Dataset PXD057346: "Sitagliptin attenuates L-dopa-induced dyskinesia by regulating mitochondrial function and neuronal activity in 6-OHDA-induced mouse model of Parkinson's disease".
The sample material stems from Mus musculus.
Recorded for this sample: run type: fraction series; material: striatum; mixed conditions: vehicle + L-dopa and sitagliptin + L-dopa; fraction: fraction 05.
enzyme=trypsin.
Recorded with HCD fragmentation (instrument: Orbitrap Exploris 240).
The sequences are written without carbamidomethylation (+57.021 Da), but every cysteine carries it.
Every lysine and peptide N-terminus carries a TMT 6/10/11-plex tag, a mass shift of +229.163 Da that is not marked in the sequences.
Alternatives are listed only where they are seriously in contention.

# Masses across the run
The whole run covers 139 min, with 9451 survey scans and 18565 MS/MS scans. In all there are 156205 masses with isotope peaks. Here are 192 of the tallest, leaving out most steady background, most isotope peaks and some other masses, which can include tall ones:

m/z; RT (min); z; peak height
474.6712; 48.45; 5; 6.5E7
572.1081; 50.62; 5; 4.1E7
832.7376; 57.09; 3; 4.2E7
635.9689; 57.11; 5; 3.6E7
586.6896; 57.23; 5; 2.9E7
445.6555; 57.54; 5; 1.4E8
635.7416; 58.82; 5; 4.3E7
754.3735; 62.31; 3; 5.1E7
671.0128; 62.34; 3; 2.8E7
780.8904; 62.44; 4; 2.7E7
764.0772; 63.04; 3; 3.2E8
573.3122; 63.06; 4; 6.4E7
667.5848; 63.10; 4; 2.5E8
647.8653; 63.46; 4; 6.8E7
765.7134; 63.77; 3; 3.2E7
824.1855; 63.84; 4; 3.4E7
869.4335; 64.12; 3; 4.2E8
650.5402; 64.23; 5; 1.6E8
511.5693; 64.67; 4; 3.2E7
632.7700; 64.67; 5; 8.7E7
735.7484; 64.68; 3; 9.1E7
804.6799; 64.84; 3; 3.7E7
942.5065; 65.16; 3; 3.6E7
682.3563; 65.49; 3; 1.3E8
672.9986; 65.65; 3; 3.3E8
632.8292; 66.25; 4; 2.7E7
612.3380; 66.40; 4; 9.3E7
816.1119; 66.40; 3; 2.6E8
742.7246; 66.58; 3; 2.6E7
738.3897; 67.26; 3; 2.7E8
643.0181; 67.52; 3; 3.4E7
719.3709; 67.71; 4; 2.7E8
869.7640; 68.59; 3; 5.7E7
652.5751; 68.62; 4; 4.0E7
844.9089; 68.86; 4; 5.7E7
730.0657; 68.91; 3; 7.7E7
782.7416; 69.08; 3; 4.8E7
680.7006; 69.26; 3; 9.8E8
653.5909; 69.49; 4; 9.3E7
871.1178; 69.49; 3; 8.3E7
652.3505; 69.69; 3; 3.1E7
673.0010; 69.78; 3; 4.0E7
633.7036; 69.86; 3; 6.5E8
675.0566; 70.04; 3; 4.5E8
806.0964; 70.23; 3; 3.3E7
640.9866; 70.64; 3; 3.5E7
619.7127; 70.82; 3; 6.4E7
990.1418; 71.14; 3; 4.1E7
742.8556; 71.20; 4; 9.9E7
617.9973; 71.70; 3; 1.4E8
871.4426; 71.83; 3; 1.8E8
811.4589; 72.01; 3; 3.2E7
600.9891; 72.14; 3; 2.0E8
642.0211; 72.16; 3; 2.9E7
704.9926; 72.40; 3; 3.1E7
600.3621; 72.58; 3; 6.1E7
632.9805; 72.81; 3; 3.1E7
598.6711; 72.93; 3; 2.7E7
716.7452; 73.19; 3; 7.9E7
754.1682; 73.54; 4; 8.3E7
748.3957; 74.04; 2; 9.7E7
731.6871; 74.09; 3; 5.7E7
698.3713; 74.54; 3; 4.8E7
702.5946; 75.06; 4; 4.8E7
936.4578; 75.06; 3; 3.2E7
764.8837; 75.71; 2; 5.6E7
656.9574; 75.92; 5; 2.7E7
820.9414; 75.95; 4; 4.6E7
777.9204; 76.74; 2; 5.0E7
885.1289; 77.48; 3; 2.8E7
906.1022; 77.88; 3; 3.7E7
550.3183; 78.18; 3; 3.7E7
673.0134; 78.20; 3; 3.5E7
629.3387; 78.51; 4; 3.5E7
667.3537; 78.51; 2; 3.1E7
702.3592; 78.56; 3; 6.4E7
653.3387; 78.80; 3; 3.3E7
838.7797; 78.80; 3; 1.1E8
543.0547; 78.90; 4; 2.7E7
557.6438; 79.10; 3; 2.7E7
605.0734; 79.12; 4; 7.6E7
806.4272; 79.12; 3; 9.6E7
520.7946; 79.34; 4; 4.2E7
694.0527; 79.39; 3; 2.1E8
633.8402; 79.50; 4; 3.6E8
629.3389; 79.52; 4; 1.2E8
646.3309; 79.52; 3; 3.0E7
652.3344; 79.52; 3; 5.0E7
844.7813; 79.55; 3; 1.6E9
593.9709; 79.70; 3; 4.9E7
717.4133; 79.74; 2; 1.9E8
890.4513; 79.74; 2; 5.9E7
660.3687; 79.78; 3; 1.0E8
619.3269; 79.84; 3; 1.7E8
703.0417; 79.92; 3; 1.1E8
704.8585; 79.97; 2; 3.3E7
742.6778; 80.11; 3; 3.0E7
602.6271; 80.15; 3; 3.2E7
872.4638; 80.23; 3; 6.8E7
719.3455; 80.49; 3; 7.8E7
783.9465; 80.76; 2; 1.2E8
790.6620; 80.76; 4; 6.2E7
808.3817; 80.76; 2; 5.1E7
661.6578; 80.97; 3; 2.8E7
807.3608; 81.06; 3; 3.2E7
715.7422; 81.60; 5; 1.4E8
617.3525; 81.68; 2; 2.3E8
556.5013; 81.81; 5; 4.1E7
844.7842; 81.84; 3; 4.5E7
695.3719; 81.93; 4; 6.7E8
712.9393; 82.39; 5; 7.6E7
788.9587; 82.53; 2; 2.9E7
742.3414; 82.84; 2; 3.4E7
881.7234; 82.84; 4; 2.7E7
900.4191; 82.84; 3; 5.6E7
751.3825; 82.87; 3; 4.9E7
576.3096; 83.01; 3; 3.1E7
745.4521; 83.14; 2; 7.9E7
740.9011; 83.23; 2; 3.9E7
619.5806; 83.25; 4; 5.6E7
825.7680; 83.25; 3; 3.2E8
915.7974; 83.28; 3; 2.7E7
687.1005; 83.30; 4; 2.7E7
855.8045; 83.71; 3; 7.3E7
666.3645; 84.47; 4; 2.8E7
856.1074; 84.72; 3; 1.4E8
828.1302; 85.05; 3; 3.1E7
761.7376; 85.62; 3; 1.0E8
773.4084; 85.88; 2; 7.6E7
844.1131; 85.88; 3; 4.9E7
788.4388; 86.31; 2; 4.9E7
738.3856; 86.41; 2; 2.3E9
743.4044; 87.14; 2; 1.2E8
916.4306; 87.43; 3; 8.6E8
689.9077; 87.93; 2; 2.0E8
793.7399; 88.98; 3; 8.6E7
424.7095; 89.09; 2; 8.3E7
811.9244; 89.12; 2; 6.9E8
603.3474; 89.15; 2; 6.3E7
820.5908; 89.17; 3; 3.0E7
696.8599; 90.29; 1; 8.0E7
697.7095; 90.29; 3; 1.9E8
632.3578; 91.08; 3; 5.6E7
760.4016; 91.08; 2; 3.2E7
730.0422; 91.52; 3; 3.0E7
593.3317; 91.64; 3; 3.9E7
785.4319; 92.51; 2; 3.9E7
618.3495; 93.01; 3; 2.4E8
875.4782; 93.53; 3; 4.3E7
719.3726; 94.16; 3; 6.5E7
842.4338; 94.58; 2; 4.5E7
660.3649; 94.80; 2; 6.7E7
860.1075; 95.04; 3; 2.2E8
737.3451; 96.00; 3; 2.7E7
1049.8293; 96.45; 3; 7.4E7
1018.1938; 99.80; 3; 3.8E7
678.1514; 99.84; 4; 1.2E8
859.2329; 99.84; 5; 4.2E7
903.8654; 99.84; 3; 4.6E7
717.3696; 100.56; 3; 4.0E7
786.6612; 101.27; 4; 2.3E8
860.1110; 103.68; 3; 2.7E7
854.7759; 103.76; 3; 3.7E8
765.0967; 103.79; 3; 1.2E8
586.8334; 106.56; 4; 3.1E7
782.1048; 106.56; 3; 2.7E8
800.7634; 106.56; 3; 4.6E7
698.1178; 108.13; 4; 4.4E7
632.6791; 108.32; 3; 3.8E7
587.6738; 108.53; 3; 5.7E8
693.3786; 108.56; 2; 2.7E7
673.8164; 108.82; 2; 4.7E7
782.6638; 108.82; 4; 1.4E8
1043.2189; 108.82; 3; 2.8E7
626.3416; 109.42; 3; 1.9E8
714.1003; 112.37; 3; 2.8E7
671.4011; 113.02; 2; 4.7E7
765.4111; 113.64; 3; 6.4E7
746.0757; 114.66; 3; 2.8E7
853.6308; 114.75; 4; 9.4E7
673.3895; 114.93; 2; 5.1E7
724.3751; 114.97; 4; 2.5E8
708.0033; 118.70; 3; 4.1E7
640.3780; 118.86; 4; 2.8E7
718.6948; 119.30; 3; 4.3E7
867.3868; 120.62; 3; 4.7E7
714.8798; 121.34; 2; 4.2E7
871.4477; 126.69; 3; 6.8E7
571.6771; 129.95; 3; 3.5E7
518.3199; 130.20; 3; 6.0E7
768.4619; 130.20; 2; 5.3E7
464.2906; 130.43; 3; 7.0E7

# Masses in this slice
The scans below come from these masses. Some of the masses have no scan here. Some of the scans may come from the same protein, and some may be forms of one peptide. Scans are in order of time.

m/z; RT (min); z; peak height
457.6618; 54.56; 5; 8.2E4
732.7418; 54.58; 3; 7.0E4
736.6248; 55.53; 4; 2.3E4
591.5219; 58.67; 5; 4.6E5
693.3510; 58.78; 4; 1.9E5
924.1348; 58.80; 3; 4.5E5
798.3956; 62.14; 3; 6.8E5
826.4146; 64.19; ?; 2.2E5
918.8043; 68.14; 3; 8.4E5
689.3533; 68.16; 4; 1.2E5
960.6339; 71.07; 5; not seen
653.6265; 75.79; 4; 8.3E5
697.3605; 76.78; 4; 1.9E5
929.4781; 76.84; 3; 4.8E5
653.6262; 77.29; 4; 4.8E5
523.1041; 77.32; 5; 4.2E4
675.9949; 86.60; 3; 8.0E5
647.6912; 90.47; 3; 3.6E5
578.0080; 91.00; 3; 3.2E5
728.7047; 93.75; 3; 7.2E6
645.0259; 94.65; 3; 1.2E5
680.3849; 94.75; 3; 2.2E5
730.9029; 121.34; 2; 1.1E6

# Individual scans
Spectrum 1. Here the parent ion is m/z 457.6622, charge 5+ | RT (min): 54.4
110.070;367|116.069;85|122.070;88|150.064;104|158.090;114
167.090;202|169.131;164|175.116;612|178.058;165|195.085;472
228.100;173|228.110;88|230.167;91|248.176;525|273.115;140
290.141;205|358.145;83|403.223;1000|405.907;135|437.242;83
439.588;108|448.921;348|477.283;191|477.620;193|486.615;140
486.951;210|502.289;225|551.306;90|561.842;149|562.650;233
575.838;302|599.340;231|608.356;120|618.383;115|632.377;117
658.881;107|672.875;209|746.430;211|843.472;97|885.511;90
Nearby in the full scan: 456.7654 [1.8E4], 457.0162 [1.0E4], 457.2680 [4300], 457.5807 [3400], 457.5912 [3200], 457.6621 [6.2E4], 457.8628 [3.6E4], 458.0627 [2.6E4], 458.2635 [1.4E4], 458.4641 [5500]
Annotated peaks:
175.116 → y1
290.141 → y2
403.223 → y3
502.289 → y4
599.340 → y5
608.356 → b7^2
405.907 → b7^3
672.875 → b8^2
448.921 → b8^3
486.615 → b9^3
843.472 → b11^2
562.650 → b11^3
158.090 → y1-NH3
273.115 → y2-NH3
110.070 → immonium H
230.167 → tag ion
486.951 → b9^3+i
Proposed sequence: GHYTIGKEIIDPVLDR (99%)

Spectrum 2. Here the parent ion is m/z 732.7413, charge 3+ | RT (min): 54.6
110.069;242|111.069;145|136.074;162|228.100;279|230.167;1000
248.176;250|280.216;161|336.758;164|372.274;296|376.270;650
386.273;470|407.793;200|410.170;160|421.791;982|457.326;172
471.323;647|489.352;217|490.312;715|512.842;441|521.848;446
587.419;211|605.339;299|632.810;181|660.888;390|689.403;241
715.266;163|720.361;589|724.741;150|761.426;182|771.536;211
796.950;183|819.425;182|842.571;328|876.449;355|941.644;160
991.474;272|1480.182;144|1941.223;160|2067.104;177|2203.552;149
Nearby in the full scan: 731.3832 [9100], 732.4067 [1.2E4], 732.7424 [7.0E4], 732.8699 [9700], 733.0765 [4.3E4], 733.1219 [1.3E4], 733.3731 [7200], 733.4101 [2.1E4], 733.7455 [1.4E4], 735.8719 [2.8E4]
Annotated peaks:
376.270 → y1
490.312 → y2
605.339 → y3
720.361 → y4
819.425 → y5
876.449 → y6
991.474 → y7
587.419 → b1
771.536 → b3
386.273 → b3^2
842.571 → b4
421.791 → b4^2
941.644 → b5
471.323 → b5^2
521.848 → b6^2
660.888 → b8^2
689.403 → b9^2
512.842 → b6-H2O^2
136.074 → immonium Y
230.167 → tag ion
Proposed sequence: KLAAVTYN(deam)GVDN(deam)NK (98%)

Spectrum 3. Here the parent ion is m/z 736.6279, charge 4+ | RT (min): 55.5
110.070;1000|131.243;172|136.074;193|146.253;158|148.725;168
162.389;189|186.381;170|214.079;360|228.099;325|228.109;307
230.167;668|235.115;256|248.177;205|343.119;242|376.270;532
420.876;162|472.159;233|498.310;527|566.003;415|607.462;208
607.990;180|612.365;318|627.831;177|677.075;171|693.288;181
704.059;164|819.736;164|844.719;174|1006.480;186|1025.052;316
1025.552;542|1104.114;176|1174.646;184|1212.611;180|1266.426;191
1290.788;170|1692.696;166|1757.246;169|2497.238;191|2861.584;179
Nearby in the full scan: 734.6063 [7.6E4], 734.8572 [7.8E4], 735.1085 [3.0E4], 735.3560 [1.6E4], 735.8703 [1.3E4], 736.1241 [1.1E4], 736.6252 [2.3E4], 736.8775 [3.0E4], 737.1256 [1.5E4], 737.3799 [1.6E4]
Annotated peaks: no assignments
Proposed sequence: no peptide assigned

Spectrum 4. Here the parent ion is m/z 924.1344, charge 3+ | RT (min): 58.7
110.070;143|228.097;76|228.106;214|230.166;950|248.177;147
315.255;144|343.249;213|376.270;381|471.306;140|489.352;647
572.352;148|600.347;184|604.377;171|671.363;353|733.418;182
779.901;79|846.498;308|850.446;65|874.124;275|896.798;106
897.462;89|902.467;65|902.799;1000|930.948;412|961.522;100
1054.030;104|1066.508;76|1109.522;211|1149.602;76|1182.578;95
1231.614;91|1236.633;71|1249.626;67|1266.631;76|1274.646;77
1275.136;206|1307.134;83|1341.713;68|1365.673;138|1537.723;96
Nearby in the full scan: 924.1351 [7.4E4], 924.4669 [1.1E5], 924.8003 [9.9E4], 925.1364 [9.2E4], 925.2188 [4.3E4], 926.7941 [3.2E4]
Annotated peaks:
376.270 → y1
489.352 → y2
604.377 → y3
733.418 → y4
846.498 → y5
961.522 → y6
1149.602 → y8
1236.633 → y9
1365.673 → y10
1537.723 → y12
343.249 → b1
471.306 → b2
600.347 → b3
1341.713 → b8-CH4SO
315.255 → a1
572.352 → a3
902.799 → parent-CH4SO^3
230.166 → tag ion
Proposed sequence: IQEM(ox)EKGDESSTDLEDLK (99%)

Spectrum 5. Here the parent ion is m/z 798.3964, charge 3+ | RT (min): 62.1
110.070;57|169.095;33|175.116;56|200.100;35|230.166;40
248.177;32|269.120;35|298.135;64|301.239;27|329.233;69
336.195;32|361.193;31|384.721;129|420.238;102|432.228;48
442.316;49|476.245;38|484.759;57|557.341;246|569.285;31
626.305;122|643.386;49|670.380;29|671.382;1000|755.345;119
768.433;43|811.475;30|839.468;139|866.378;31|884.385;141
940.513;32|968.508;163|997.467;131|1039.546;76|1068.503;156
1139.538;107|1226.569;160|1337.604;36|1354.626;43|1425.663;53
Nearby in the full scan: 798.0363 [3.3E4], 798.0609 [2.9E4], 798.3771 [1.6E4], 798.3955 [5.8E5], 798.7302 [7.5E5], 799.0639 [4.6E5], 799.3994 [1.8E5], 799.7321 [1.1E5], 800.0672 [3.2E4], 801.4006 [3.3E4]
Annotated peaks:
175.116 → y1
361.193 → y2
432.228 → y3
569.285 → y4
626.305 → y5
755.345 → y6
884.385 → y7
997.467 → y8
1068.503 → y9
1139.538 → y10
1226.569 → y11
1354.626 → y12
1425.663 → y13
329.233 → b1
442.316 → b2
557.341 → b3
671.382 → b4
768.433 → b5
839.468 → b6
968.508 → b7
1039.546 → b8
866.378 → y7-H2O
1337.604 → y12-NH3
301.239 → a1
643.386 → a4
811.475 → a6
940.513 → a7
169.095 → PA internal
200.100 → AQ internal
298.135 → PAE internal
110.070 → immonium H
230.166 → tag ion
Proposed sequence: VIDNPAEAQSAALEEGHAWR (99%)

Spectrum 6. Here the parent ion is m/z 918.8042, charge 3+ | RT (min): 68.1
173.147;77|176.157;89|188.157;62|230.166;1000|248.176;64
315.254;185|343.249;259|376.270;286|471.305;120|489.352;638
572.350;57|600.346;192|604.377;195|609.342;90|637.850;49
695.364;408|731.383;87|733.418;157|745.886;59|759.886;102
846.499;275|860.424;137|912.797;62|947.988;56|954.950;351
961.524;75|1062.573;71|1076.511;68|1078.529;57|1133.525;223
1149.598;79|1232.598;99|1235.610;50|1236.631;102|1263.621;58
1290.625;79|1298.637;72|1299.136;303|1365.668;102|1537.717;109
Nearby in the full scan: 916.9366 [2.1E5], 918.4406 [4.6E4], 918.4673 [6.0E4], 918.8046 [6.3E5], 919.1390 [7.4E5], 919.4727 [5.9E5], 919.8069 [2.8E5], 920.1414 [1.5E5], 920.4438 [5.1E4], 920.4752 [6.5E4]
Relative to scan 4, the neutral mass is about 15.99 Da lighter. The peaks in common include that scan's y3, y4, y5, y6, y8, y9, y10 and y12.
Annotated peaks:
376.270 → y1
489.352 → y2
604.377 → y3
733.418 → y4
846.499 → y5
961.524 → y6
1062.573 → y7
1149.598 → y8
1236.631 → y9
1365.668 → y10
1537.717 → y12
947.988 → y13^2
343.249 → b1
471.305 → b2
600.346 → b3
731.383 → b4
860.424 → b5
609.342 → b6^2
637.850 → b7^2
695.364 → b8^2
759.886 → b9^2
954.950 → b13^2
1133.525 → b16^2
315.254 → a1
572.350 → a3
912.797 → parent-H2O^3
230.166 → tag ion
Proposed sequence: IQEMEKGDESSTDLEDLK (99%)

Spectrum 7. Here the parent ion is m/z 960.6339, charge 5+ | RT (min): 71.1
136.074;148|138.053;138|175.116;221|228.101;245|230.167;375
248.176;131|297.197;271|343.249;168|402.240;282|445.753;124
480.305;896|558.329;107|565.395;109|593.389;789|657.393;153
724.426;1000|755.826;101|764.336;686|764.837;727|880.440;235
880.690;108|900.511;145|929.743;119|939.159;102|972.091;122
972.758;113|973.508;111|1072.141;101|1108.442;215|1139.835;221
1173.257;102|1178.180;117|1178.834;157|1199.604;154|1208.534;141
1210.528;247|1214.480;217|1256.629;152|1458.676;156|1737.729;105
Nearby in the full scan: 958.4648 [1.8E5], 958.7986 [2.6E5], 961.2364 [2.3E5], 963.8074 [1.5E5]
Annotated peaks:
175.116 → y1
402.240 → y3
764.336 → y12^2
1108.442 → y17^2
1214.480 → y19^2
343.249 → b1
480.305 → b2
593.389 → b3
297.197 → b3^2
724.426 → b4
755.826 → y12-NH3^2
445.753 → b6-H2O^2
565.395 → a3
136.074 → immonium Y
230.167 → tag ion
764.837 → y12^2+i
Proposed sequence: IHIMPSM(ox)NPDGFEAVQKPDCYYSN(deam)GRENYNNYDLNR as its M+2 isotope (90%)

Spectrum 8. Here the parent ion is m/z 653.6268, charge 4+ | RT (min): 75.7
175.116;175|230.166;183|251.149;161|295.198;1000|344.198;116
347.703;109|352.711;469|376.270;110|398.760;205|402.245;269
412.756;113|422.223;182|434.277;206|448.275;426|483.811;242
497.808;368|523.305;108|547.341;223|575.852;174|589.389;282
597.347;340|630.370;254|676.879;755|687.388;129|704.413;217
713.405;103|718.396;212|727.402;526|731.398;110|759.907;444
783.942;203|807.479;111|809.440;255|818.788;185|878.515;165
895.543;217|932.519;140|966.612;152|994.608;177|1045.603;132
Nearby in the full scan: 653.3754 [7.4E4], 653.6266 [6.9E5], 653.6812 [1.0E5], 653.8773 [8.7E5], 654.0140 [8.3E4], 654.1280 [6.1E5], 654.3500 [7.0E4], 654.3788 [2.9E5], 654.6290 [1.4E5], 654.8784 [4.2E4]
Annotated peaks:
175.116 → y1
589.389 → y3
295.198 → y3^2
704.413 → y4
352.711 → y4^2
402.245 → y5^2
932.519 → y6
1045.603 → y7
523.305 → y7^2
630.370 → y9^2
731.398 → y11^2
759.907 → y12^2
809.440 → y13^2
251.149 → b2^2
412.756 → b5^2
895.543 → b6
448.275 → b6^2
994.608 → b7
497.808 → b7^2
547.341 → b8^2
575.852 → b9^2
676.879 → b11^2
727.402 → b12^2
783.942 → b13^2
687.388 → y4-NH3
344.198 → y4-NH3^2
597.347 → b3-NH3
347.703 → b4-NH3^2
807.479 → b5-NH3
878.515 → b6-NH3
718.396 → b12-H2O^2
966.612 → a7
230.166 → tag ion
Proposed sequence: DRLPLAVVGSN(deam)TIIEVN(deam)GKR (99%)

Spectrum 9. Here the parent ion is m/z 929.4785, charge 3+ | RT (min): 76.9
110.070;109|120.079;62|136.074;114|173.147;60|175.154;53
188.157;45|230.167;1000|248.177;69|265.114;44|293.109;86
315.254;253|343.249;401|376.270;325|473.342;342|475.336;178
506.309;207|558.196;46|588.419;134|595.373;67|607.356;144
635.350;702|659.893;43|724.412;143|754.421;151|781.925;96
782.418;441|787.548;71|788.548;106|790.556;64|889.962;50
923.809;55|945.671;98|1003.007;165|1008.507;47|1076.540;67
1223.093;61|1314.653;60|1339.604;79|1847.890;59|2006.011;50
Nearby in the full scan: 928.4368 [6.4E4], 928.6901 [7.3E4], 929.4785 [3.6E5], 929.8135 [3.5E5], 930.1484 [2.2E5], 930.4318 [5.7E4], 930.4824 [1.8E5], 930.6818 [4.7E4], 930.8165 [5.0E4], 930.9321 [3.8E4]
Annotated peaks:
376.270 → y1
475.336 → y2
588.419 → y3
945.671 → y4
473.342 → y4^2
595.373 → y6^2
659.893 → y7^2
724.412 → y8^2
781.925 → y9^2
889.962 → y11^2
1003.007 → y13^2
1076.540 → y14^2
343.249 → b1
506.309 → b2
635.350 → b3
782.418 → b4
1008.507 → b6
1339.604 → b9
315.254 → a1
607.356 → a3
754.421 → a4
923.809 → parent-NH3^3
265.114 → YE-CO internal
293.109 → YE internal
558.196 → PETDD internal
120.079 → immonium F
136.074 → immonium Y
230.167 → tag ion
Proposed sequence: IYEFPETDDEEEN(deam)KLVK (99%)

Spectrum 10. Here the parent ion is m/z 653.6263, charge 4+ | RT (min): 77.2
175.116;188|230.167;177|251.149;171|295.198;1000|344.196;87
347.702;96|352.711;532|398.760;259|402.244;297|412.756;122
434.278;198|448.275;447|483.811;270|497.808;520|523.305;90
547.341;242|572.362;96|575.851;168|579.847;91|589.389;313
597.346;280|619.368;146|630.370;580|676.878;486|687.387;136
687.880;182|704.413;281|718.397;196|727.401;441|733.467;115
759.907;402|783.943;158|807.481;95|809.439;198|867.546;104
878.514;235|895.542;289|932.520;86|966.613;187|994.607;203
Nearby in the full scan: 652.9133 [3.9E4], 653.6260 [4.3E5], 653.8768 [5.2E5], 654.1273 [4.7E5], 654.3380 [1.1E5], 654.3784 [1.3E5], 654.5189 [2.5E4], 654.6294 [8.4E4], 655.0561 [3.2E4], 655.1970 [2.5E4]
The same precursor as scan 8, but 2 min later. Shared peaks include scan 8's y4, y4^2, y5^2, y6, y7^2, y9^2, y12^2 and y13^2.
Annotated peaks:
175.116 → y1
589.389 → y3
295.198 → y3^2
704.413 → y4
352.711 → y4^2
402.244 → y5^2
932.520 → y6
523.305 → y7^2
579.847 → y8^2
630.370 → y9^2
687.880 → y10^2
759.907 → y12^2
809.439 → y13^2
251.149 → b2^2
412.756 → b5^2
895.542 → b6
448.275 → b6^2
994.607 → b7
497.808 → b7^2
547.341 → b8^2
575.851 → b9^2
619.368 → b10^2
676.878 → b11^2
727.401 → b12^2
783.943 → b13^2
572.362 → y3-NH3
687.387 → y4-NH3
344.196 → y4-NH3^2
597.346 → b3-NH3
347.702 → b4-NH3^2
807.481 → b5-NH3
878.514 → b6-NH3
718.397 → b12-H2O^2
867.546 → a6
966.613 → a7
230.167 → tag ion
Proposed sequence: DRLPLAVVGSN(deam)TIIEVN(deam)GKR (99%)

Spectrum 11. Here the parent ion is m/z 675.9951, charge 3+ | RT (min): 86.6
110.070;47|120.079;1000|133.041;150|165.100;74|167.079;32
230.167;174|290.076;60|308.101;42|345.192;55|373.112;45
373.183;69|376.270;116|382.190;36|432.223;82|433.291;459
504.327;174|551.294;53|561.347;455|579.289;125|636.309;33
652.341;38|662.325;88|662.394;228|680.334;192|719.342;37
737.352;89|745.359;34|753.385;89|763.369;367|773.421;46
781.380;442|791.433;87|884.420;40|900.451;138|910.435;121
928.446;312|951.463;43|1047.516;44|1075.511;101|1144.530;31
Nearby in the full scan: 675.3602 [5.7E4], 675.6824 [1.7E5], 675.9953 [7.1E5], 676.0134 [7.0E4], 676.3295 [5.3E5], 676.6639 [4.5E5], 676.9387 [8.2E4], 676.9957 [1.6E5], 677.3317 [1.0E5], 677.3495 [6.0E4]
Annotated peaks:
376.270 → y1
433.291 → y2
504.327 → y3
561.347 → y4
662.394 → y5
791.433 → y6
951.463 → y7
345.192 → b1
432.223 → b2
579.289 → b3
680.334 → b4
781.380 → b5
928.446 → b6
1075.511 → b7
773.421 → y6-H2O
662.325 → b4-H2O
763.369 → b5-H2O
910.435 → b6-H2O
551.294 → a3
652.341 → a4
753.385 → a5
900.451 → a6
1047.516 → a7
290.076 → CE internal
308.101 → FC internal
120.079 → immonium F
133.041 → immonium C(cam)
230.167 → tag ion
Proposed sequence: DSFTTFFCETGAGK (99%)

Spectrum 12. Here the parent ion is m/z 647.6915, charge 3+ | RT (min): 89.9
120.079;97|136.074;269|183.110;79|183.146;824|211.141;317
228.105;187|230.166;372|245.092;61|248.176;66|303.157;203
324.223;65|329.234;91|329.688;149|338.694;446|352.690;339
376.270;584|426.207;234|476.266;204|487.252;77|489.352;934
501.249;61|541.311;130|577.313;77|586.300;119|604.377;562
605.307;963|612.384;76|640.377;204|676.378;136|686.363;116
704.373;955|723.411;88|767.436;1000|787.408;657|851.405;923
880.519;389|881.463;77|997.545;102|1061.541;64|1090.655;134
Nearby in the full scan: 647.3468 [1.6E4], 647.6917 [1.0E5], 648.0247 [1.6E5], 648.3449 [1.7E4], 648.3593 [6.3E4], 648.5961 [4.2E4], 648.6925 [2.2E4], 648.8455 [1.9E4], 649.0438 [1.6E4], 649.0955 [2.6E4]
Annotated peaks:
376.270 → y1
489.352 → y2
604.377 → y3
767.436 → y4
880.519 → y5
1090.655 → y7
329.234 → b1
476.266 → b2
605.307 → b3
704.373 → b4
851.405 → b5
1061.541 → b7
541.311 → b3-CH4SO
640.377 → b4-CH4SO
686.363 → b4-H2O
787.408 → b5-CH4SO
997.545 → b7-CH4SO
577.313 → a3
676.378 → a4
183.146 → PL-CO internal
211.141 → PL internal
245.092 → M(ox)P internal
324.223 → PLI internal
136.074 → immonium Y
230.166 → tag ion
Proposed sequence: VM(ox)EVM(ox)PLIYDLK (99%)

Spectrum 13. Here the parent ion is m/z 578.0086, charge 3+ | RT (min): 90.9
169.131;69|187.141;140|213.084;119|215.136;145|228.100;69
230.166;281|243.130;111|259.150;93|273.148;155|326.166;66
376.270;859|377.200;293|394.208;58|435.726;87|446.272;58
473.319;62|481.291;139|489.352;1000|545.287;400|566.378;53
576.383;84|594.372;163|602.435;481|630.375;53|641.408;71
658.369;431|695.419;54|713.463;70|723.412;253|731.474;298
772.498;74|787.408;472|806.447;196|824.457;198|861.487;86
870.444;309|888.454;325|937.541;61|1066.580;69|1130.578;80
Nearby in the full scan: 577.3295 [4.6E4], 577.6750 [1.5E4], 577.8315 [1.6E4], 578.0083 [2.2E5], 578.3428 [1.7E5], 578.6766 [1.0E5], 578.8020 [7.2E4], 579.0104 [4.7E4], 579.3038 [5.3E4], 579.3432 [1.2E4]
Annotated peaks:
376.270 → y1
489.352 → y2
602.435 → y3
731.474 → y4
594.372 → y8^2
377.200 → b1
545.287 → b3
658.369 → b4
787.408 → b5
888.454 → b6
1130.578 → b8
713.463 → y4-H2O
481.291 → b3-CH4SO
723.412 → b5-CH4SO
824.457 → b6-CH4SO
870.444 → b6-H2O
937.541 → b7-CH4SO
1066.580 → b8-CH4SO
630.375 → a4
187.141 → TL-CO internal
215.136 → TL internal
243.130 → LE internal
230.166 → tag ion
Proposed sequence: M(ox)PALETLEILK (99%)

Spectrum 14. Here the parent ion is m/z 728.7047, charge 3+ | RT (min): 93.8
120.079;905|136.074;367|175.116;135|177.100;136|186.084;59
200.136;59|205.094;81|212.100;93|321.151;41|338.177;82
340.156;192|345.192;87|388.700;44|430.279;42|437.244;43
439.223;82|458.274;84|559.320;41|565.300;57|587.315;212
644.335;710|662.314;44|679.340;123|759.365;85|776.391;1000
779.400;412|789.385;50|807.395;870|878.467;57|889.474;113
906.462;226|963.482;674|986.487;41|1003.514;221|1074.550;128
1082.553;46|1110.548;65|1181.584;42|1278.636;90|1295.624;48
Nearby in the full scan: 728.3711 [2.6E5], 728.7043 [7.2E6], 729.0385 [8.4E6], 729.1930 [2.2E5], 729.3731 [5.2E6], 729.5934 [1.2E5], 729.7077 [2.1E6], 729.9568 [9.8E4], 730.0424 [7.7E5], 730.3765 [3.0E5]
Annotated peaks:
175.116 → y1
338.177 → y2
437.244 → y3
565.300 → y4
679.340 → y5
776.391 → y6
388.700 → y6^2
889.474 → y7
1003.514 → y8
1074.550 → y9
1278.636 → y11
345.192 → b1
458.274 → b2
587.315 → b3
644.335 → b4
807.395 → b5
906.462 → b6
963.482 → b7
1110.548 → b8
1181.584 → b9
1295.624 → b10
321.151 → y2-NH3
662.314 → y5-NH3
759.365 → y6-NH3
986.487 → y8-NH3
789.385 → b5-H2O
430.279 → a2
559.320 → a3
779.400 → a5
878.467 → a6
1082.553 → a8
177.100 → GF-CO internal
186.084 → AN internal
205.094 → GF internal
212.100 → PN internal
340.156 → PNQ internal
439.223 → NLPN internal
120.079 → immonium F
136.074 → immonium Y
Proposed sequence: N(deam)LEGYVGFANLPNQVYR (99%)

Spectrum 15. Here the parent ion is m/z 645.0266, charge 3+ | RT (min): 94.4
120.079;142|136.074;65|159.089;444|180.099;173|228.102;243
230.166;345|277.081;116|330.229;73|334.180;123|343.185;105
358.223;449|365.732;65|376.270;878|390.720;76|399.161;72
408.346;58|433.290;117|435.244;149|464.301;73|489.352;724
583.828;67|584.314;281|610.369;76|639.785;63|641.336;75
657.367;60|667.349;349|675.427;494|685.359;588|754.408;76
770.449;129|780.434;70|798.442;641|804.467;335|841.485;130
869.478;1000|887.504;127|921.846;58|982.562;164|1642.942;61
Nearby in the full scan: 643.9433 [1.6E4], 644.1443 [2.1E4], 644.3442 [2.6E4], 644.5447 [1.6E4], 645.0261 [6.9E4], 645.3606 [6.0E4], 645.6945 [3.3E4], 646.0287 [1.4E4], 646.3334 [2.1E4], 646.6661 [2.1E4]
Annotated peaks:
376.270 → y1
489.352 → y2
675.427 → y3
804.467 → y4
358.223 → b1
584.314 → b3
685.359 → b4
798.442 → b5
869.478 → b6
982.562 → b7
887.504 → y5-CH4SO
667.349 → b4-H2O
780.434 → b5-H2O
330.229 → a1
657.367 → a4
770.449 → a5
841.485 → a6
277.081 → M(ox)E internal
159.089 → immonium W
230.166 → tag ion
Proposed sequence: QPETLAIM(ox)EWLK (99%)

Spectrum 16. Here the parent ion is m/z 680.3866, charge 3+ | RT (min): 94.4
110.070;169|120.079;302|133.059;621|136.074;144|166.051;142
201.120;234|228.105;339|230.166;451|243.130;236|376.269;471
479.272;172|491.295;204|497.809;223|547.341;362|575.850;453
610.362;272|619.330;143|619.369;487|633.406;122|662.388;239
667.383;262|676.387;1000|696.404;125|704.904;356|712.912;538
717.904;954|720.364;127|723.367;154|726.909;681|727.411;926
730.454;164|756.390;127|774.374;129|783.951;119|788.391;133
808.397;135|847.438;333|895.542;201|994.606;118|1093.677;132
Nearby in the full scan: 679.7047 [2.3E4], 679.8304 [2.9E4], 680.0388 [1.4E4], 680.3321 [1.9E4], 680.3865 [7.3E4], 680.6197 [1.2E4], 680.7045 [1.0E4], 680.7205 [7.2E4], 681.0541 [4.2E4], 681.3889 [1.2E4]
Compared with scan 10, this peptide measures about 572.34 Da lighter. Recurring here: scan 10's b6, b7, b7^2, b8^2, b9^2 and b10^2.
Annotated peaks:
133.059 → y1
895.542 → b6
994.606 → b7
497.809 → b7^2
1093.677 → b8
547.341 → b8^2
575.850 → b9^2
619.369 → b10^2
676.387 → b11^2
726.909 → b12^2
610.362 → b10-H2O^2
667.383 → b11-H2O^2
717.904 → b12-H2O^2
243.130 → IE internal
230.166 → tag ion
727.411 → b12^2+i
Proposed sequence: DRLPLAVVGSNTIIEVN (99%)

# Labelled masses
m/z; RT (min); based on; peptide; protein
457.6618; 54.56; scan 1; GHYTIGKEIIDPVLDR; Tuba4a
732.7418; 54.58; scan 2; KLAAVTYN(deam)GVDN(deam)NK; Septin7
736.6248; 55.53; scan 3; unassigned; -
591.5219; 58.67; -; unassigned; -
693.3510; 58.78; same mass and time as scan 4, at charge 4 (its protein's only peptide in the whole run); IQEM(ox)EKGDESSTDLEDLK; Spire1 (rests on one peptide)
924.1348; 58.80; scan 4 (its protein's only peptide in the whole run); IQEM(ox)EKGDESSTDLEDLK; Spire1 (rests on one peptide)
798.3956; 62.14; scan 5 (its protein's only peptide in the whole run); VIDNPAEAQSAALEEGHAWR; Grb10 (rests on one peptide)
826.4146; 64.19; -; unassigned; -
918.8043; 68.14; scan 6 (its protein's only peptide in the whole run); IQEMEKGDESSTDLEDLK; Spire1 (rests on one peptide)
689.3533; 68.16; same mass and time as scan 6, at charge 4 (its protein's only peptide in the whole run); IQEMEKGDESSTDLEDLK; Spire1 (rests on one peptide)
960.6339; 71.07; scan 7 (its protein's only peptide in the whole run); IHIMPSM(ox)NPDGFEAVQKPDCYYSN(deam)GRENYNNYDLNR as its M+2 isotope; Cpm (rests on one peptide)
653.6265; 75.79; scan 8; DRLPLAVVGSN(deam)TIIEVN(deam)GKR; Septin7
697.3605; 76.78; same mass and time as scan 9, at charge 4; IYEFPETDDEEEN(deam)KLVK; Septin7
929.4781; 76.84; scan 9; IYEFPETDDEEEN(deam)KLVK; Septin7
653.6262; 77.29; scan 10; DRLPLAVVGSN(deam)TIIEVN(deam)GKR; Septin7
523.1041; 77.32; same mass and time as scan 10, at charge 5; DRLPLAVVGSN(deam)TIIEVN(deam)GKR; Septin7
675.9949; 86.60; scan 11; DSFTTFFCETGAGK; Tuba4a
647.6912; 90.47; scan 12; VM(ox)EVM(ox)PLIYDLK; Pdpr
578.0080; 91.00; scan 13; M(ox)PALETLEILK; Pdpr
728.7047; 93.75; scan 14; N(deam)LEGYVGFANLPNQVYR; Septin7
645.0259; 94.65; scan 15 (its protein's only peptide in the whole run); QPETLAIM(ox)EWLK; Cpm (rests on one peptide)
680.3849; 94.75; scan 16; DRLPLAVVGSNTIIEVN; Septin7
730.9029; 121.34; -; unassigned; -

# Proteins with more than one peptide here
- Scans 1 and 11: 2 peptides of Tubulin alpha-4A chain (Tuba4a, P68368). These scans cover residues 47-60 and 106-121 of its 448 residues.
- Scans 2, 8, 9, 10, 14 and 16: 5 peptides of Septin-7 (Septin7, O55131). These scans cover residues 25-41, 221-237, 241-260 and 312-325 of its 436 residues.
- Scans 7 and 15: 2 peptides of Carboxypeptidase M (Cpm, Q80V42). These scans cover residues 119-154 and 168-179 of its 443 residues.
- Scans 12 and 13: 2 peptides of Pyruvate dehydrogenase phosphatase regulatory subunit, mitochondrial (Pdpr, Q7TSQ8). These scans cover residues 342-352 and 433-444 of its 878 residues.